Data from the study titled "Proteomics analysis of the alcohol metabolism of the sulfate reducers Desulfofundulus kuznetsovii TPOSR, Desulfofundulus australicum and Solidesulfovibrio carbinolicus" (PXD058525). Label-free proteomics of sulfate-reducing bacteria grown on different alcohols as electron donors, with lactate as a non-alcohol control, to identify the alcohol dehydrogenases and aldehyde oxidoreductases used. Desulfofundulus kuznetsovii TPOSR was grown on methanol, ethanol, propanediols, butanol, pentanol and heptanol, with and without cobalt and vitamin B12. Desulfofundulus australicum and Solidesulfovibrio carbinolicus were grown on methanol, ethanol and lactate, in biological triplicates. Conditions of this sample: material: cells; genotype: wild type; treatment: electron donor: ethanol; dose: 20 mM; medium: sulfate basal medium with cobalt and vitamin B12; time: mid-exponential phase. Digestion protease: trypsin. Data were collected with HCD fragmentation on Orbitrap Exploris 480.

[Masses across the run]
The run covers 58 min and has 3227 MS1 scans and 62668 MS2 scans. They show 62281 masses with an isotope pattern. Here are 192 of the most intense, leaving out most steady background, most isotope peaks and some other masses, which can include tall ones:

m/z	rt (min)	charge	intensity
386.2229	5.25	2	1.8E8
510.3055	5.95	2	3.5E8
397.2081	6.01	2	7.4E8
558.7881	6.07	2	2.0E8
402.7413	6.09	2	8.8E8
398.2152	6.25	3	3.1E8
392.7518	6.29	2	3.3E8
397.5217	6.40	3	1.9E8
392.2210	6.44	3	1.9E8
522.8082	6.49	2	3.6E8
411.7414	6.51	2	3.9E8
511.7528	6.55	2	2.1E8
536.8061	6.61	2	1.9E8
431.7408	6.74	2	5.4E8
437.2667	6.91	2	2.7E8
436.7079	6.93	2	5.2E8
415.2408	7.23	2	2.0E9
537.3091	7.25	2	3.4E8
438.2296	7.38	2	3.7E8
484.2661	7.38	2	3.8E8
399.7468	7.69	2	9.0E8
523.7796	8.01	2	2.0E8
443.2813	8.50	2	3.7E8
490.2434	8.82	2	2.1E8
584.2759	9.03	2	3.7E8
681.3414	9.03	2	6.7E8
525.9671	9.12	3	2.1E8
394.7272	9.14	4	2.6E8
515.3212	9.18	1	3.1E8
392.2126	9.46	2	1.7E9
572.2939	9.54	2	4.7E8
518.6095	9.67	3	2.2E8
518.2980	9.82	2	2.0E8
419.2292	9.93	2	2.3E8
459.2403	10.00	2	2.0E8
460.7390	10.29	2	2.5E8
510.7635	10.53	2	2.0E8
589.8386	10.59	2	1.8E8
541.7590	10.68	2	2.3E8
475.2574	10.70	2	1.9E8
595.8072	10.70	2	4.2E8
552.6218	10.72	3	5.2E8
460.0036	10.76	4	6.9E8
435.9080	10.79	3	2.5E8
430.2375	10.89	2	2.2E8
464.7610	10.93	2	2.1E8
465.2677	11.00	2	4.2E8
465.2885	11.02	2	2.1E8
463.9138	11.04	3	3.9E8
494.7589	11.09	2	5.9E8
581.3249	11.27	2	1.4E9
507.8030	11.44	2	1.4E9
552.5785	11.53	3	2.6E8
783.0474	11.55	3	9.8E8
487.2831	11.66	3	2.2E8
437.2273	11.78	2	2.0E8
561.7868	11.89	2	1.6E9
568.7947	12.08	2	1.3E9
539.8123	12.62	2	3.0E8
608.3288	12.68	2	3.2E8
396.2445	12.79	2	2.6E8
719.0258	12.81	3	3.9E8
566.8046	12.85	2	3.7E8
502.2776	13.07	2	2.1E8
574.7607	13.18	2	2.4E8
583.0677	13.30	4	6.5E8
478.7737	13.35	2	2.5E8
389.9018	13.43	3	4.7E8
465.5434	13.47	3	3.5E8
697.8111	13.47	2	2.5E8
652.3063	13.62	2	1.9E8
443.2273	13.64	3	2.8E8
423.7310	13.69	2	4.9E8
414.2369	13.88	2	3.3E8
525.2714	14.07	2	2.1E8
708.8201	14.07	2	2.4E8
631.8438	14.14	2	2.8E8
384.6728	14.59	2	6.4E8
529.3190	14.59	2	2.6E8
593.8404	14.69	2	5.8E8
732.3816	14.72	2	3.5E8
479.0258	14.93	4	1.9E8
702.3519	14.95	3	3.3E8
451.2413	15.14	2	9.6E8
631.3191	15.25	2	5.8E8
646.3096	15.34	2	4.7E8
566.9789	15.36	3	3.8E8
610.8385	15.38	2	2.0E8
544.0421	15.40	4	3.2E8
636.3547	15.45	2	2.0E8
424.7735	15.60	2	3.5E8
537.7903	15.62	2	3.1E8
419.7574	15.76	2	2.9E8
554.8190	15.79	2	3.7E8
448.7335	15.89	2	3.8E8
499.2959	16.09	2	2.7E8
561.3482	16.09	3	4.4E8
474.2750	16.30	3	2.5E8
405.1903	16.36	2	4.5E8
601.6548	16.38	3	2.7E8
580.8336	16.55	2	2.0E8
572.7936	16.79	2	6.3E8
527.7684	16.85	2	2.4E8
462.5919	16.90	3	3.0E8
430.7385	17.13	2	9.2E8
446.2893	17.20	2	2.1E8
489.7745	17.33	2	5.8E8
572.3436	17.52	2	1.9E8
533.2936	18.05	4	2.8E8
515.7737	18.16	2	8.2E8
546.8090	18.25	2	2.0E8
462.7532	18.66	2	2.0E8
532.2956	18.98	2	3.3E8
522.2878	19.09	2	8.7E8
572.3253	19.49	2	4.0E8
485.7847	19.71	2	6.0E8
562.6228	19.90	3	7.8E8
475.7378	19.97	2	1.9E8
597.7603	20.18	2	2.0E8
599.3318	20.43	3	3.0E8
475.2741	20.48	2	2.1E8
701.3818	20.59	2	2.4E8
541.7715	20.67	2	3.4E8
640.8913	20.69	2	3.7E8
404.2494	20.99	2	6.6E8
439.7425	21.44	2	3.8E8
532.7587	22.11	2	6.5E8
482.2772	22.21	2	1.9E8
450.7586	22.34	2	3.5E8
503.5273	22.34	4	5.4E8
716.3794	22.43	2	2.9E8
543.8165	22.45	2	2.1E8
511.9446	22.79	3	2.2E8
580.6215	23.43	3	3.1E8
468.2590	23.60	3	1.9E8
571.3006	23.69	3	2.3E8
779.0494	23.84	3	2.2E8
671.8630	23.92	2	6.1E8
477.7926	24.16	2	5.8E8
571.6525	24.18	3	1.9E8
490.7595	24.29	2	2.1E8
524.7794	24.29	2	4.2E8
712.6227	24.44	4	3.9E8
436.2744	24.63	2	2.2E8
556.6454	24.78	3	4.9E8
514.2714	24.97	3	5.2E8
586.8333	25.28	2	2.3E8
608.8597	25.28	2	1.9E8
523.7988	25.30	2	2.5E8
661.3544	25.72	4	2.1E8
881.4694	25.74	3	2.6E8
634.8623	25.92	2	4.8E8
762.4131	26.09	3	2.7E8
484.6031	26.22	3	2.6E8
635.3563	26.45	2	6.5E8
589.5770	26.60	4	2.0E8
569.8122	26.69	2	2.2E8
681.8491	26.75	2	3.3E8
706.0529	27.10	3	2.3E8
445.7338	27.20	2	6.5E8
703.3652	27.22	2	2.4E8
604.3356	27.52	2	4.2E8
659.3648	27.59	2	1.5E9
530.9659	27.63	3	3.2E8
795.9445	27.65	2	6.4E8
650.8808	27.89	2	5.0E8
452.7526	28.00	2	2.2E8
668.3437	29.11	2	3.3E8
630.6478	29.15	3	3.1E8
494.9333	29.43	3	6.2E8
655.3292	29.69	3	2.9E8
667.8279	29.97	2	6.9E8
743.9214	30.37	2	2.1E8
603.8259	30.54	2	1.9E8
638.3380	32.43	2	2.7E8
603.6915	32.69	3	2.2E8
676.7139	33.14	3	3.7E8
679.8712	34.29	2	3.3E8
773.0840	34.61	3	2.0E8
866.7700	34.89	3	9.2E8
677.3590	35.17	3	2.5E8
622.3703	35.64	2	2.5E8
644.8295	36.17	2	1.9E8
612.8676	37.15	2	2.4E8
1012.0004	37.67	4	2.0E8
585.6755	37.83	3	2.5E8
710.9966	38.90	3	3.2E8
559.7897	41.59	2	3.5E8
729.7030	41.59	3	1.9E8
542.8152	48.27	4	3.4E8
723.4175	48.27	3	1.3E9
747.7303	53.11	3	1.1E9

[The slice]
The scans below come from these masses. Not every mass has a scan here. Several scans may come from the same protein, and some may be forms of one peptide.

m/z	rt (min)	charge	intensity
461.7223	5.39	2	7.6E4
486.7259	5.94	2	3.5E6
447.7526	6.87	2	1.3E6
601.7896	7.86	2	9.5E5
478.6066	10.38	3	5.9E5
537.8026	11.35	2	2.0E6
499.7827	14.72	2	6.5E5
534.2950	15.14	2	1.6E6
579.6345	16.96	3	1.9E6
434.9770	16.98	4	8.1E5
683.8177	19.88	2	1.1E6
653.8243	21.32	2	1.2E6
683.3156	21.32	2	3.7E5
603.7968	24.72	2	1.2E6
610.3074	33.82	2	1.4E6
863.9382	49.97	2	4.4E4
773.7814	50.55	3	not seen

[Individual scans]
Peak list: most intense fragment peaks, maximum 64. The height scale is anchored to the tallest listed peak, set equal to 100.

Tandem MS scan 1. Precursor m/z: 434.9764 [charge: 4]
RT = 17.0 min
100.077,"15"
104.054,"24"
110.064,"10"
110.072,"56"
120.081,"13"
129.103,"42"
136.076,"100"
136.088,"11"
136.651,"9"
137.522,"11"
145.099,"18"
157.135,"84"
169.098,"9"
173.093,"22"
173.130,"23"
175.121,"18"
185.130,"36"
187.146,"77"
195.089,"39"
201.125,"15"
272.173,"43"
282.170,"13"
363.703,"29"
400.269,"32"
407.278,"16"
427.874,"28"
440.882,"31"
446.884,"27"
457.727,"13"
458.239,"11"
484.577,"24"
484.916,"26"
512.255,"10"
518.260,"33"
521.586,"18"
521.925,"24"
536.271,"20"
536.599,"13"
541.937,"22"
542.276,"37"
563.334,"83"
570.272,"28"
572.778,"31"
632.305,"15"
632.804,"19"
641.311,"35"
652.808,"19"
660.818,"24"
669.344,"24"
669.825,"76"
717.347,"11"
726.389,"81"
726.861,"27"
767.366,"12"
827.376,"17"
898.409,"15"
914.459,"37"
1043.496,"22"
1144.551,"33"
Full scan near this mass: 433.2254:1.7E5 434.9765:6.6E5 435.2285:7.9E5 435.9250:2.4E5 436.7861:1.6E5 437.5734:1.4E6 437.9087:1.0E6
Ion assignments: 175.121 -> y(1) +R | 272.173 -> y(2) +P | 400.269 -> y(3) +K | 563.334 -> y(4) +Y | 282.170 -> y(4)++ | 726.389 -> y(5) +Y | 363.703 -> y(5)++ | 914.459 -> y(7) +GM | 457.727 -> y(7)++ | 1043.496 -> y(8) +E | 1144.551 -> y(9) +T | 572.778 -> y(9)++ | 641.311 -> y(10)++ +H | 427.874 -> y(10)+++ | 669.825 -> y(11)++ +G | 446.884 -> y(11)+++ | 484.577 -> y(12)+++ +L | 518.260 -> y(13)+++ +T | 541.937 -> y(14)+++ +A | 185.130 -> b(2) +LA | 632.305 -> y(10)-H2O++ | 632.804 -> y(10)-NH3++ | 660.818 -> y(11)-H2O++ | 717.347 -> y(12)-H2O++ | 157.135 -> a(2) | 145.099 -> AT-CO internal | 173.093 -> AT internal | 195.089 -> GH internal | 104.054 -> immonium M | 110.072 -> immonium H | 136.076 -> immonium Y | 484.916 -> y(12)+++ M+1 | 542.276 -> y(14)+++ M+1
Assignment: LATLGHTEGMYYKPR [99%]
Source protein: DNA polymerase III subunit alpha (C3Y92_14240, A0A4P6I372, Solidesulfovibrio carbinolicus)

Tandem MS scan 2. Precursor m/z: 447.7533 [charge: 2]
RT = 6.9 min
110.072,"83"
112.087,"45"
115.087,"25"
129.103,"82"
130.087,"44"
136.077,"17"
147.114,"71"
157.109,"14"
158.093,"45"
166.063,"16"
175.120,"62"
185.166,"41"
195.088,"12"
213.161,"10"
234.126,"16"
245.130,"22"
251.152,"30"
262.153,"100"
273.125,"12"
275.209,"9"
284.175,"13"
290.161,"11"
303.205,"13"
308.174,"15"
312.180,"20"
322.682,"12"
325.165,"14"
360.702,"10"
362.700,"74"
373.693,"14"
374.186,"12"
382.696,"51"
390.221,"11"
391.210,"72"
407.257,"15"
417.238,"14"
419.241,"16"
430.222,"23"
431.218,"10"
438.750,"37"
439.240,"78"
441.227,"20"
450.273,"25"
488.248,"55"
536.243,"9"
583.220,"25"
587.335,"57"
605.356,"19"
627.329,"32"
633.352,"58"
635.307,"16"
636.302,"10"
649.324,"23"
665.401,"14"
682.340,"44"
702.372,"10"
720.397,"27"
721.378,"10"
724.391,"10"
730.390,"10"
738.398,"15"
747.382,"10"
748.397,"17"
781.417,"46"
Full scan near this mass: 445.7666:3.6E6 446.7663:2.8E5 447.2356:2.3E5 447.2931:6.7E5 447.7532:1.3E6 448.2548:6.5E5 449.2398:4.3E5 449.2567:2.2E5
Ion assignments: 147.114 -> y(1) +K | 303.205 -> y(3) +GV | 450.273 -> y(4) +F | 587.335 -> y(5) +H | 724.391 -> y(6) +H | 362.700 -> y(6)++ | 781.417 -> y(7) +G | 391.210 -> y(7)++ | 308.174 -> b(3) +LGH | 649.324 -> b(6) +HFG | 325.165 -> b(6)++ | 748.397 -> b(7) +V | 129.103 -> y(1)-H2O | 130.087 -> y(1)-NH3 | 382.696 -> y(7)-NH3++ | 290.161 -> b(3)-H2O | 730.390 -> b(7)-H2O | 720.397 -> a(7) | 438.750 -> parent-H2O++ | 439.240 -> parent-NH3++ | 195.088 -> GH internal | 441.227 -> HFGV internal | 110.072 -> immonium H
Assignment: LGHHFGVK [98%]
Source protein: DNA polymerase III subunit alpha (C3Y92_14240, A0A4P6I372, Solidesulfovibrio carbinolicus)

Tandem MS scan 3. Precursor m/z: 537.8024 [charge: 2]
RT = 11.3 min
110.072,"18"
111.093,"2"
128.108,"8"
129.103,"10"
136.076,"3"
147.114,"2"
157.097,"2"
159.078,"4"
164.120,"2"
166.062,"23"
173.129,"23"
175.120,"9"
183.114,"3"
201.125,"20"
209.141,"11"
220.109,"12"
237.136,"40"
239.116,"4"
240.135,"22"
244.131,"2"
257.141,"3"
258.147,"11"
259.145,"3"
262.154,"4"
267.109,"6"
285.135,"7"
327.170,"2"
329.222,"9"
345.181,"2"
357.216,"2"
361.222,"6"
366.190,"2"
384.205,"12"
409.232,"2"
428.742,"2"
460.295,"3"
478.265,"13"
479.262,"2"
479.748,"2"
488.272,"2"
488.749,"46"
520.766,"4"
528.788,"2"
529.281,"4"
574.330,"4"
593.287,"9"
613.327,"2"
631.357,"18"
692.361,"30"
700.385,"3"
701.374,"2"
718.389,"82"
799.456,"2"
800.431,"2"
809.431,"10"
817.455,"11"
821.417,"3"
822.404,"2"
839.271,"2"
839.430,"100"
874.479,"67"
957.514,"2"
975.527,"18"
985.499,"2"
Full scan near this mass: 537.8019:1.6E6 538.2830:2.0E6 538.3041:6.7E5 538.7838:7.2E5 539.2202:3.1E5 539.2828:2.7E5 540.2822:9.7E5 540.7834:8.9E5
Ion assignments: 175.120 -> y(1) +R | 262.154 -> y(2) +S | 361.222 -> y(3) +V | 460.295 -> y(4) +V | 574.330 -> y(5) +N | 631.357 -> y(6) +G | 718.389 -> y(7) +S | 817.455 -> y(8) +V | 409.232 -> y(8)++ | 874.479 -> y(9) +G | 975.527 -> y(10) +T | 488.272 -> y(10)++ | 201.125 -> b(2) +VT | 258.147 -> b(3) +G | 357.216 -> b(4) +V | 700.385 -> y(7)-H2O | 800.431 -> y(8)-NH3 | 428.742 -> y(9)-H2O++ | 957.514 -> y(10)-H2O | 479.262 -> y(10)-H2O++ | 183.114 -> b(2)-H2O | 240.135 -> b(3)-H2O | 173.129 -> a(2) | 329.222 -> a(4) | 129.103 -> GV-CO internal | 157.097 -> GV internal | 159.078 -> TG internal | 244.131 -> GVS internal | 345.181 -> TGVS internal
Assignment: VTGVSGNVVSR [99%]
Source protein: Phosphatase (C3Y92_15255, A0A4P6HMS8, Solidesulfovibrio carbinolicus)
Probable co-eluting peptide: VHFVDTTTR [z=2] - 237.136 -> b(2) | 384.205 -> b(3) | 478.265 -> y(4) | 692.361 -> y(6) | 839.430 -> y(7)

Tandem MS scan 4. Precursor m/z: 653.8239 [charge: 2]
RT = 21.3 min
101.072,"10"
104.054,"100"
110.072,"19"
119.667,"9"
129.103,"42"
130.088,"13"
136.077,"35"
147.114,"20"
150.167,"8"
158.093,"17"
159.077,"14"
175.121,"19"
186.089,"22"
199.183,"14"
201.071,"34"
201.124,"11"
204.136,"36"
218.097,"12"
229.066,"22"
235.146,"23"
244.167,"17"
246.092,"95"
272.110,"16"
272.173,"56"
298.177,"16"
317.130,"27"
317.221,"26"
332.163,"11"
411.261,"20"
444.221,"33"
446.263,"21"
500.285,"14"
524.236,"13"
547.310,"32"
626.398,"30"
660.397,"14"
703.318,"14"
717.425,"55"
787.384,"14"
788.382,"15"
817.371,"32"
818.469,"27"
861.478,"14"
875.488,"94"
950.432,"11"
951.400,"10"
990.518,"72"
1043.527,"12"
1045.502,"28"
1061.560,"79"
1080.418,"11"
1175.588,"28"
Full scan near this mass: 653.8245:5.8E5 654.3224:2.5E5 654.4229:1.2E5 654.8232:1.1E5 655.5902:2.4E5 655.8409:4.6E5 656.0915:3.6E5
Ion assignments: 147.114 -> y(1) +K | 204.136 -> y(2) +G | 317.221 -> y(3) +L | 446.263 -> y(4) +E | 547.310 -> y(5) +T | 660.397 -> y(6) +L | 717.425 -> y(7) +G | 818.469 -> y(8) +T | 875.488 -> y(9) +G | 990.518 -> y(10) +D | 1061.560 -> y(11) +A | 1175.588 -> y(12) +N | 246.092 -> b(2) +MN | 317.130 -> b(3) +A | 129.103 -> y(1)-H2O | 130.088 -> y(1)-NH3 | 229.066 -> b(2)-NH3 | 218.097 -> a(2) | 158.093 -> NA-CO internal | 159.077 -> GT internal | 186.089 -> NA internal | 104.054 -> immonium M
Assignment: MNADGTGLTELGK [99%]
Source protein: Biopolymer transporter Tol (C3Y92_06515, A0A4P6HLT8, Solidesulfovibrio carbinolicus)

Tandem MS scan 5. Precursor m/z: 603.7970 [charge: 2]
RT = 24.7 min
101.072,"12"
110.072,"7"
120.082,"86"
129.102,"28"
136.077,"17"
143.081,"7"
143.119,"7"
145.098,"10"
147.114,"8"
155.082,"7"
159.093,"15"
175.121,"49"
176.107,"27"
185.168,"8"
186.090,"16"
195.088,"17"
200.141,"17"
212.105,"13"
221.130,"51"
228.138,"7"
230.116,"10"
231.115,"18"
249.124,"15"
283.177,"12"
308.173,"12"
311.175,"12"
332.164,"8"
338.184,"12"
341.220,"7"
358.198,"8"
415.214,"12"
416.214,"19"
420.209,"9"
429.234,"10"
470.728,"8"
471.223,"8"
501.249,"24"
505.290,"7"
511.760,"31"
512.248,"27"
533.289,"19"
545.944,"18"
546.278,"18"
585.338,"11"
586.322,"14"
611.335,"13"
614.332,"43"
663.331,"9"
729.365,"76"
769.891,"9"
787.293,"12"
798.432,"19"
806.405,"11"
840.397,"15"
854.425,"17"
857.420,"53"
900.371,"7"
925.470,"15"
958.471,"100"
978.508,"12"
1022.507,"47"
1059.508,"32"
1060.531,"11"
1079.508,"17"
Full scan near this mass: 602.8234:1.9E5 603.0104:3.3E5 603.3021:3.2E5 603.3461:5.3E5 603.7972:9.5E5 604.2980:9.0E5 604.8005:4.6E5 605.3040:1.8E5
Ion assignments: 175.121 -> y(1) +R | 338.184 -> y(2) +Y | 501.249 -> y(3) +Y | 614.332 -> y(4) +L | 729.365 -> y(5) +D | 857.420 -> y(6) +Q | 958.471 -> y(7) +T | 1059.508 -> y(8) +T | 249.124 -> b(2) +FT | 840.397 -> y(6)-NH3 | 420.209 -> y(6)-H2O++ | 470.728 -> y(7)-H2O++ | 471.223 -> y(7)-NH3++ | 231.115 -> b(2)-H2O | 332.164 -> b(3)-H2O | 221.130 -> a(2) | 212.105 -> TQ-H2O internal | 230.116 -> TQ internal | 101.072 -> immonium Q | 120.082 -> immonium F | 136.077 -> immonium Y
Assignment: FTTQDLYYR [99%]
Source protein: DNA polymerase III subunit alpha (C3Y92_14240, A0A4P6I372, Solidesulfovibrio carbinolicus)

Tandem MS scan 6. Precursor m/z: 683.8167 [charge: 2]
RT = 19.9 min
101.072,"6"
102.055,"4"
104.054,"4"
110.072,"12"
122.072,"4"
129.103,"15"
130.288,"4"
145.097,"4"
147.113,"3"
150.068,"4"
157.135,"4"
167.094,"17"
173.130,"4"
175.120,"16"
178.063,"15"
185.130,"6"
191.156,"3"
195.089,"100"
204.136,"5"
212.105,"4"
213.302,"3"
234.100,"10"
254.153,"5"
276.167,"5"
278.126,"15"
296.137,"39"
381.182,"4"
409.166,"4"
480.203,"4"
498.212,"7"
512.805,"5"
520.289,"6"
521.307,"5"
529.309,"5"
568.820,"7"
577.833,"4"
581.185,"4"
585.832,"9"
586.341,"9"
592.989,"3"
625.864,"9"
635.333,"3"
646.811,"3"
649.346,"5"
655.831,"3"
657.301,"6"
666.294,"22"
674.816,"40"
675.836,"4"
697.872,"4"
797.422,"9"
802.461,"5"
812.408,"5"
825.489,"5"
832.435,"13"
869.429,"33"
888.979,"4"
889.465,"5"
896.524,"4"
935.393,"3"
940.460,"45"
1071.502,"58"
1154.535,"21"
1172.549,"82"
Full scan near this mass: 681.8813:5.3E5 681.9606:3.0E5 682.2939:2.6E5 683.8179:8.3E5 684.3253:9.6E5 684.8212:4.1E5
Ion assignments: 175.120 -> y(1) +R | 276.167 -> y(2) +T | 520.289 -> y(4) +ML | 649.346 -> y(5) +E | 812.408 -> y(6) +Y | 869.429 -> y(7) +G | 940.460 -> y(8) +A | 1071.502 -> y(9) +M | 1172.549 -> y(10) +T | 195.089 -> b(2) +GH | 296.137 -> b(3) +T | 498.212 -> b(5) +MA | 1154.535 -> y(10)-H2O | 278.126 -> b(3)-H2O | 409.166 -> b(4)-H2O | 480.203 -> b(5)-H2O | 167.094 -> a(2) | 674.816 -> parent-H2O++ | 102.055 -> immonium E | 104.054 -> immonium M | 110.072 -> immonium H
Assignment: GHTMAGYEMLTR [90%]
Source protein: HD family phosphohydrolase (C3Y92_05235, A0A4P6HI12, Solidesulfovibrio carbinolicus)

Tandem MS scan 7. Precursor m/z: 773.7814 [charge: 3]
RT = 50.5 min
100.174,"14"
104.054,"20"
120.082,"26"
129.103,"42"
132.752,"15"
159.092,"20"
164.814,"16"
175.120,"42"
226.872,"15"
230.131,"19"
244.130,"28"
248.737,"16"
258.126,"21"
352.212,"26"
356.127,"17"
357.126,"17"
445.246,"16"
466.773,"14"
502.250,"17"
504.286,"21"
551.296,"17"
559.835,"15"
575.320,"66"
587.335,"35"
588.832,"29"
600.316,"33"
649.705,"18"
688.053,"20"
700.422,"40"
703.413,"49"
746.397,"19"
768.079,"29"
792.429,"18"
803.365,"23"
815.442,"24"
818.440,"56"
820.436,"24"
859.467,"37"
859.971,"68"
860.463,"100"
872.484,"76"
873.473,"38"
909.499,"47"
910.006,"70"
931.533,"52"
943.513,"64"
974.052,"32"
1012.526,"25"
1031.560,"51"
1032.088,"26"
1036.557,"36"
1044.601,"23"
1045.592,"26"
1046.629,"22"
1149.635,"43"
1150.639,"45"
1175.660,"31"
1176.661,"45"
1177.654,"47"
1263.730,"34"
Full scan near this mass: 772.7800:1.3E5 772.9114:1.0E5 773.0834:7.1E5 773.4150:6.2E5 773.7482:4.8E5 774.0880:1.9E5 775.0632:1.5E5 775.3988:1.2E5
Ion assignments: 175.120 -> y(1) +R | 587.335 -> y(5) | 700.422 -> y(6) +I | 815.442 -> y(7) +D | 943.513 -> y(9) +AG | 792.429 -> b(7) | 445.246 -> b(8)++ +P | 1036.557 -> b(9) +F | 1149.635 -> b(10) +L | 575.320 -> b(10)++ | 104.054 -> immonium M | 120.082 -> immonium F | 1150.639 -> b(10) M+1
Assignment: EILLHDAPFLLLAGDIPLAMR via the M+1 peak [90%]
Source protein: Phosphatase (C3Y92_15255, A0A4P6HMS8, Solidesulfovibrio carbinolicus)

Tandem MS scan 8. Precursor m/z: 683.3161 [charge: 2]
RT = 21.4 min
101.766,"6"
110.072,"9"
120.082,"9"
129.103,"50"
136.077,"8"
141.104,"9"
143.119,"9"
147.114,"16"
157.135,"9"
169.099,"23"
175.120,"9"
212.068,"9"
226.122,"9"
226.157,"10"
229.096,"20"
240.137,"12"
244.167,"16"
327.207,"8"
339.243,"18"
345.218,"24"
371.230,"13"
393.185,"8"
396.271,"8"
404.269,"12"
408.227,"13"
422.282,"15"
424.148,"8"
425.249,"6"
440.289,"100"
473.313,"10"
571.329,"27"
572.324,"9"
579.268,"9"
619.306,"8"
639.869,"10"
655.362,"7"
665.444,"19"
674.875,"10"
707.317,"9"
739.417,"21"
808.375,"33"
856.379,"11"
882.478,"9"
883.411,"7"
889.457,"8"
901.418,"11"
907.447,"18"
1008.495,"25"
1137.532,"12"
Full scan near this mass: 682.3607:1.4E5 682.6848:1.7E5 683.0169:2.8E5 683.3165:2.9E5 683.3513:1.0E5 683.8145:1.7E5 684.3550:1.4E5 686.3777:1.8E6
Ion assignments: 147.114 -> y(1) +K | 393.185 -> y(3) +DM | 579.268 -> y(4) +W | 707.317 -> y(5) +Q | 808.375 -> y(6) +T | 907.447 -> y(7) +V | 1008.495 -> y(8) +T | 1137.532 -> y(9) +E | 229.096 -> b(2) +NN | 129.103 -> y(1)-H2O | 212.068 -> b(2)-NH3
Assignment: NNETVTQWDMK [99%]
Source protein: DNA polymerase III subunit alpha (C3Y92_14240, A0A4P6I372, Solidesulfovibrio carbinolicus)

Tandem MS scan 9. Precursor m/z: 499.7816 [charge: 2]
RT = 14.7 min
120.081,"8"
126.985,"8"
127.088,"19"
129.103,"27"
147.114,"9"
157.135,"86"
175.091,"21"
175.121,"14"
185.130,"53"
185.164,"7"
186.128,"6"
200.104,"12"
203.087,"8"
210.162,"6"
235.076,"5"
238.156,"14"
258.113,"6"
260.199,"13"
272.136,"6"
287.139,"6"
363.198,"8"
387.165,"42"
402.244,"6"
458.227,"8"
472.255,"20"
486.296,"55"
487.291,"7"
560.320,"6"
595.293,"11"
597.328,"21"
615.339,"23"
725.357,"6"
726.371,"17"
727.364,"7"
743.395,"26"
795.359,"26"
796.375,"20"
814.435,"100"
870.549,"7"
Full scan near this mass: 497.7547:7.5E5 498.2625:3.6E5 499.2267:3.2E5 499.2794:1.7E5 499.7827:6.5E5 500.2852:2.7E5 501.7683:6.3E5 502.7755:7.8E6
Ion assignments: 147.114 -> y(1) +K | 260.199 -> y(2) +L | 486.296 -> y(4) +PE | 615.339 -> y(5) +E | 743.395 -> y(6) +Q | 814.435 -> y(7) +A | 185.130 -> b(2) +AL | 129.103 -> y(1)-H2O | 597.328 -> y(5)-H2O | 726.371 -> y(6)-NH3 | 363.198 -> y(6)-H2O++ | 238.156 -> b(3)-H2O | 157.135 -> a(2) | 200.104 -> AQ internal
Assignment: ALAQEPELK [99%]
Source protein: DNA polymerase III subunit alpha (C3Y92_14240, A0A4P6I372, Solidesulfovibrio carbinolicus)

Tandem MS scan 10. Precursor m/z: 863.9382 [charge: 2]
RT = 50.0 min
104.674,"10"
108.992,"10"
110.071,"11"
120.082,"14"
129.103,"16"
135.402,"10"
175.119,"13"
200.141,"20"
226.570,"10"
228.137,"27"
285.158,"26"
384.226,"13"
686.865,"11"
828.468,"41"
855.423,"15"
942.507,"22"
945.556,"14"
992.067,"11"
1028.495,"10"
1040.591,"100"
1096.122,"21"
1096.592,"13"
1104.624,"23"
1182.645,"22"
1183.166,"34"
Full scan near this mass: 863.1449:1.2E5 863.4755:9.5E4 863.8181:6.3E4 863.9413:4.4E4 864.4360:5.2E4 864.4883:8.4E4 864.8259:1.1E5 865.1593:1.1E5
Ion assignments: none
Assignment: no confident match

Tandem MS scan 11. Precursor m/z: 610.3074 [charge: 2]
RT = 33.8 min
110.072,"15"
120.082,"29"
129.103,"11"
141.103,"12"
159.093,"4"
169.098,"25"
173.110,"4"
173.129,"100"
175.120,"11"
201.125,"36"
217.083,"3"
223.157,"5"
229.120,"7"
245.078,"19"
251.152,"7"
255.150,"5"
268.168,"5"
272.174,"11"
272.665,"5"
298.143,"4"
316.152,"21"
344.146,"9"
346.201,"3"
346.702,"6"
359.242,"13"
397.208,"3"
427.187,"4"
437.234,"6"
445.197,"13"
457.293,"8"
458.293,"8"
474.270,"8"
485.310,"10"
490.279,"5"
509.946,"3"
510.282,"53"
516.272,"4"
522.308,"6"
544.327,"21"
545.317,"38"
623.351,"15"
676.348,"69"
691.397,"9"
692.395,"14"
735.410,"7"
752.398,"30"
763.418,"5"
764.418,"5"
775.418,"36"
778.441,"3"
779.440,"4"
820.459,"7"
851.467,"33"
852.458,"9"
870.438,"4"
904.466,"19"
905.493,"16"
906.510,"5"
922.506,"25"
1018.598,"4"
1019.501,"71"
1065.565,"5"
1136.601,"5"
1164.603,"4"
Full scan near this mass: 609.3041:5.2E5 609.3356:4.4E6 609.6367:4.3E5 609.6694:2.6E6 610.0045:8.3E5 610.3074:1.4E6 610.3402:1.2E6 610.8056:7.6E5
Ion assignments: 175.120 -> y(1) +R | 359.242 -> y(3) +LA | 474.270 -> y(4) +D | 676.348 -> y(6) +MA | 775.418 -> y(7) +V | 904.466 -> y(8) +E | 201.125 -> b(2) +SL | 316.152 -> b(3) +D | 445.197 -> b(4) +E | 298.143 -> b(3)-H2O | 427.187 -> b(4)-H2O | 173.129 -> a(2) | 217.083 -> DE-CO internal | 229.120 -> LD internal | 245.078 -> DE internal | 344.146 -> DEV internal
Assignment: SLDEVMADLAR [99%]
Source protein: DNA polymerase III subunit alpha (C3Y92_14240, A0A4P6I372, Solidesulfovibrio carbinolicus)
Probable co-eluting peptide: WLHLIDLDGAFSGKPR [z=3] - 272.174 -> y(2) | 437.234 -> b(3) | 457.293 -> y(4) | 544.327 -> y(5) | 691.397 -> y(6)

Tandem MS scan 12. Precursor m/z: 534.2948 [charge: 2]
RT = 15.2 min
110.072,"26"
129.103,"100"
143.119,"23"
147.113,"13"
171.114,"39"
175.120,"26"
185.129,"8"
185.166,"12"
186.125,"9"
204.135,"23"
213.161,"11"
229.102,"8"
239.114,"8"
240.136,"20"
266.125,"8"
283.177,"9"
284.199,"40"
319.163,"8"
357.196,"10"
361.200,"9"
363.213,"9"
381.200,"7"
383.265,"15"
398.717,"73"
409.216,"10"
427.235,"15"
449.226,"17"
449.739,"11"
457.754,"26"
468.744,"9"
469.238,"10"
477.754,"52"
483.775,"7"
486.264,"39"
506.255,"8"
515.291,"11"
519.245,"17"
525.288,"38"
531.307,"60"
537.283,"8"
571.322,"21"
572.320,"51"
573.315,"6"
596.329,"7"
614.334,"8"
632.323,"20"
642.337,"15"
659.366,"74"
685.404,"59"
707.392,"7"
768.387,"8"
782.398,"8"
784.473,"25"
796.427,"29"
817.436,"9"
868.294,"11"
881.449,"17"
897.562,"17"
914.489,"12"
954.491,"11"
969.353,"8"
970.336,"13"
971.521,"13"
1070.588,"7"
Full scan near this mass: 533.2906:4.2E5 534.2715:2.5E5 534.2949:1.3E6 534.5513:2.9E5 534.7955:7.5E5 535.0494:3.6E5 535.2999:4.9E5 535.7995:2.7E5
Ion assignments: 175.120 -> y(1) +R | 361.200 -> y(2) +W | 531.307 -> y(4) +GL | 659.366 -> y(5) +Q | 796.427 -> y(6) +H | 398.717 -> y(6)++ | 954.491 -> y(8) +GT | 477.754 -> y(8)++ | 171.114 -> b(2) +LG | 409.216 -> b(4) +TH | 537.283 -> b(5) +Q | 707.392 -> b(7) +GL | 642.337 -> y(5)-NH3 | 468.744 -> y(8)-H2O++ | 469.238 -> y(8)-NH3++ | 143.119 -> a(2) | 525.288 -> parent-H2O++ | 357.196 -> GLW internal | 110.072 -> immonium H
Assignment: LGTHQGLWR [99%]
Source protein: tRNA-specific 2-thiouridylase MnmA (mnmA, A0A4P6HPP8, Solidesulfovibrio carbinolicus)
Probable co-eluting peptide: AVLVLGPDRK [z=2] - 147.113 -> y(1) | 284.199 -> b(3) | 383.265 -> b(4) | 572.320 -> y(5) | 685.404 -> y(6) | 784.473 -> y(7) | 897.562 -> y(8)

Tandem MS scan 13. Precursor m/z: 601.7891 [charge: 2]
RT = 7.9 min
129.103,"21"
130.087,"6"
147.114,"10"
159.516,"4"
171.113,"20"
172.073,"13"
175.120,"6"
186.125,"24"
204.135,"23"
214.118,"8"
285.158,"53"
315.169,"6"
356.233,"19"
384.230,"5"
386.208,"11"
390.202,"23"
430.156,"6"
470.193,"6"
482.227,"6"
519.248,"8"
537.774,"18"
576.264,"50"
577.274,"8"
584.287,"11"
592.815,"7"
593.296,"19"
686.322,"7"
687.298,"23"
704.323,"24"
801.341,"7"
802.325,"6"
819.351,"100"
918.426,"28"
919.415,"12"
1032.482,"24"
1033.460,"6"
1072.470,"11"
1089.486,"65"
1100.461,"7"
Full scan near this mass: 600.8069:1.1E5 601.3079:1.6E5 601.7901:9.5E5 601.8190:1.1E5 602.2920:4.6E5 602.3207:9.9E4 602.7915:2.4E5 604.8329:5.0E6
Ion assignments: 147.114 -> y(1) +K | 204.135 -> y(2) +G | 390.202 -> y(4) +GE | 519.248 -> y(5) +E | 576.264 -> y(6) +G | 704.323 -> y(7) +Q | 819.351 -> y(8) +D | 918.426 -> y(9) +V | 1032.482 -> y(10) +N | 1089.486 -> y(11) +G | 171.113 -> b(2) +IG | 285.158 -> b(3) +N | 384.230 -> b(4) +V | 129.103 -> y(1)-H2O | 130.087 -> y(1)-NH3 | 186.125 -> y(2)-H2O | 315.169 -> y(3)-H2O | 686.322 -> y(7)-H2O | 687.298 -> y(7)-NH3 | 801.341 -> y(8)-H2O | 802.325 -> y(8)-NH3 | 1072.470 -> y(11)-NH3 | 482.227 -> b(5)-NH3 | 356.233 -> a(4) | 172.073 -> GN internal | 214.118 -> NV internal | 430.156 -> DQGE internal
Assignment: IGNVDQGEGEGK [99%]
Source protein: DNA polymerase III subunit alpha (C3Y92_14240, A0A4P6I372, Solidesulfovibrio carbinolicus)

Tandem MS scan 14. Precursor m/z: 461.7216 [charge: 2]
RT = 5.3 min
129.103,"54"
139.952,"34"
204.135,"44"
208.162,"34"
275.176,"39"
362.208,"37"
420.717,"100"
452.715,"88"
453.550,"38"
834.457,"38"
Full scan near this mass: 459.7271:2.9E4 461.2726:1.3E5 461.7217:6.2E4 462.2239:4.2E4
Ion assignments: none
Assignment: not identified

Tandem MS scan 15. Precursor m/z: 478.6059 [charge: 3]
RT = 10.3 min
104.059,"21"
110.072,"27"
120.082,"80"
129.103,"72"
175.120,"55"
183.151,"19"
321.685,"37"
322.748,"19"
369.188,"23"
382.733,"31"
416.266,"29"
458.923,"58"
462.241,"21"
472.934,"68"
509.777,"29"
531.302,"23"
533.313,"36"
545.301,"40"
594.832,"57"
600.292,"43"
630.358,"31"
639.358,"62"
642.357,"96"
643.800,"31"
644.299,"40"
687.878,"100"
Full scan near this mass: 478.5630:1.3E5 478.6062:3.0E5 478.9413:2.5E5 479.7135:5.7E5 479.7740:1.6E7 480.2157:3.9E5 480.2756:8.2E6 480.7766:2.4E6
Ion assignments: 175.120 -> y(1) +R | 416.266 -> y(4) +AVA | 545.301 -> y(5) +E | 642.357 -> y(6) +P | 321.685 -> y(6)++ | 533.313 -> y(10)++ | 639.358 -> y(12)++ +PD | 369.188 -> b(3) +RPD | 509.777 -> b(9)++ | 594.832 -> b(11)++ +AV | 630.358 -> b(12)++ +A | 472.934 -> parent-NH3+++
Assignment: RPDRPAVPEAVAR [99%]
Source protein: ATP-dependent helicase (C3Y92_09755, A0A4V0YQU2, Solidesulfovibrio carbinolicus)

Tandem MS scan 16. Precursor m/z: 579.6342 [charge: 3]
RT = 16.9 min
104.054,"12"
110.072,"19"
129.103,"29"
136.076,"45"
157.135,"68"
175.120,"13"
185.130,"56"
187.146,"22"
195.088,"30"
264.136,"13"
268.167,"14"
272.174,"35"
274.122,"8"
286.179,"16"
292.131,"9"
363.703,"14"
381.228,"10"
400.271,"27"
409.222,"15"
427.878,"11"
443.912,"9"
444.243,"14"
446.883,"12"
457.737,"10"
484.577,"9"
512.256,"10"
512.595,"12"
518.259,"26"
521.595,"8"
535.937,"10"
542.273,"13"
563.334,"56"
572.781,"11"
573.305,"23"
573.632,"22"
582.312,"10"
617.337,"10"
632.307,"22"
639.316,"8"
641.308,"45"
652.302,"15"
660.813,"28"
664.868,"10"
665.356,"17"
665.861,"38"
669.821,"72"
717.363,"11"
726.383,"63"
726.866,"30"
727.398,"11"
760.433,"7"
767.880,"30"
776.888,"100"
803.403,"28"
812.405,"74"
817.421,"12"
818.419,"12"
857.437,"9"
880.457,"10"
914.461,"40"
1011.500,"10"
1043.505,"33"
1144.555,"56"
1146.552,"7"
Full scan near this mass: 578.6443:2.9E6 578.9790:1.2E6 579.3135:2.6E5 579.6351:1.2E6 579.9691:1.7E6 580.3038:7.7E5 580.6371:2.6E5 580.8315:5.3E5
Same neutral mass as scan 1, in a different charge state and at about the same time. Shared peaks include scan 1's y(7)++, y(8), y(9), y(9)++, y(10)++, y(11)++, y(12)+++ and y(13)+++.
Ion assignments: 175.120 -> y(1) +R | 272.174 -> y(2) +P | 400.271 -> y(3) +K | 563.334 -> y(4) +Y | 363.703 -> y(5)++ +Y | 857.437 -> y(6) +M | 914.461 -> y(7) +G | 457.737 -> y(7)++ | 1043.505 -> y(8) +E | 1144.555 -> y(9) +T | 572.781 -> y(9)++ | 641.308 -> y(10)++ +H | 669.821 -> y(11)++ +G | 484.577 -> y(12)+++ +L | 776.888 -> y(13)++ +T | 518.259 -> y(13)+++ | 812.405 -> y(14)++ +A | 185.130 -> b(2) +LA | 286.179 -> b(3) +T | 880.457 -> b(9) | 1011.500 -> b(10) +M | 632.307 -> y(10)-H2O++ | 660.813 -> y(11)-H2O++ | 717.363 -> y(12)-H2O++ | 767.880 -> y(13)-H2O++ | 803.403 -> y(14)-H2O++ | 268.167 -> b(3)-H2O | 157.135 -> a(2) | 573.632 -> parent-H2O+++ | 195.088 -> GH internal | 409.222 -> TLGH internal | 104.054 -> immonium M | 110.072 -> immonium H | 136.076 -> immonium Y
Assignment: LATLGHTEGMYYKPR [99%]
Source protein: DNA polymerase III subunit alpha (C3Y92_14240, A0A4P6I372, Solidesulfovibrio carbinolicus)

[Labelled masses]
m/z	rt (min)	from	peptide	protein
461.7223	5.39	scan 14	unlabelled	-
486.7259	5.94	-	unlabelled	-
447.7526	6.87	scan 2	LGHHFGVK	DNA polymerase III subunit alpha (A0A4P6I372)
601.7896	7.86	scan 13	IGNVDQGEGEGK	DNA polymerase III subunit alpha (A0A4P6I372)
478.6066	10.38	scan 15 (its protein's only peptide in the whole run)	RPDRPAVPEAVAR	ATP-dependent helicase (A0A4V0YQU2) (rests on one peptide)
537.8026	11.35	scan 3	VTGVSGNVVSR	Phosphatase (A0A4P6HMS8)
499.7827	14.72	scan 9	ALAQEPELK	DNA polymerase III subunit alpha (A0A4P6I372)
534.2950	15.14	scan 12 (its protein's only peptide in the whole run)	LGTHQGLWR	mnmA (rests on one peptide)
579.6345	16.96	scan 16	LATLGHTEGMYYKPR	DNA polymerase III subunit alpha (A0A4P6I372)
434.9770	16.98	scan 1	LATLGHTEGMYYKPR	DNA polymerase III subunit alpha (A0A4P6I372)
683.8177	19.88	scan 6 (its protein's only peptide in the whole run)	GHTMAGYEMLTR	HD family phosphohydrolase (A0A4P6HI12) (rests on one peptide)
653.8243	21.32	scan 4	MNADGTGLTELGK	Biopolymer transporter Tol (A0A4P6HLT8)
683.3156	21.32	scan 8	NNETVTQWDMK	DNA polymerase III subunit alpha (A0A4P6I372)
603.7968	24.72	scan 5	FTTQDLYYR	DNA polymerase III subunit alpha (A0A4P6I372)
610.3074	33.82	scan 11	SLDEVMADLAR	DNA polymerase III subunit alpha (A0A4P6I372)
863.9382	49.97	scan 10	unlabelled	-
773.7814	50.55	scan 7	EILLHDAPFLLLAGDIPLAMR via the M+1 peak	Phosphatase (A0A4P6HMS8)

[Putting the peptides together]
- Scans 1, 2, 5, 8, 9, 11, 13 and 16: 7 peptides of DNA polymerase III subunit alpha (C3Y92_14240, A0A4P6I372, Solidesulfovibrio carbinolicus). These scans cover residues 103-117, 235-243, 290-300, 471-479, 530-540, 1045-1056 and 1125-1132 of its 1151 residues.
- Scans 3 and 7: 2 peptides of Phosphatase (C3Y92_15255, A0A4P6HMS8, Solidesulfovibrio carbinolicus). These scans cover residues 183-203 and 217-227 of its 722 residues.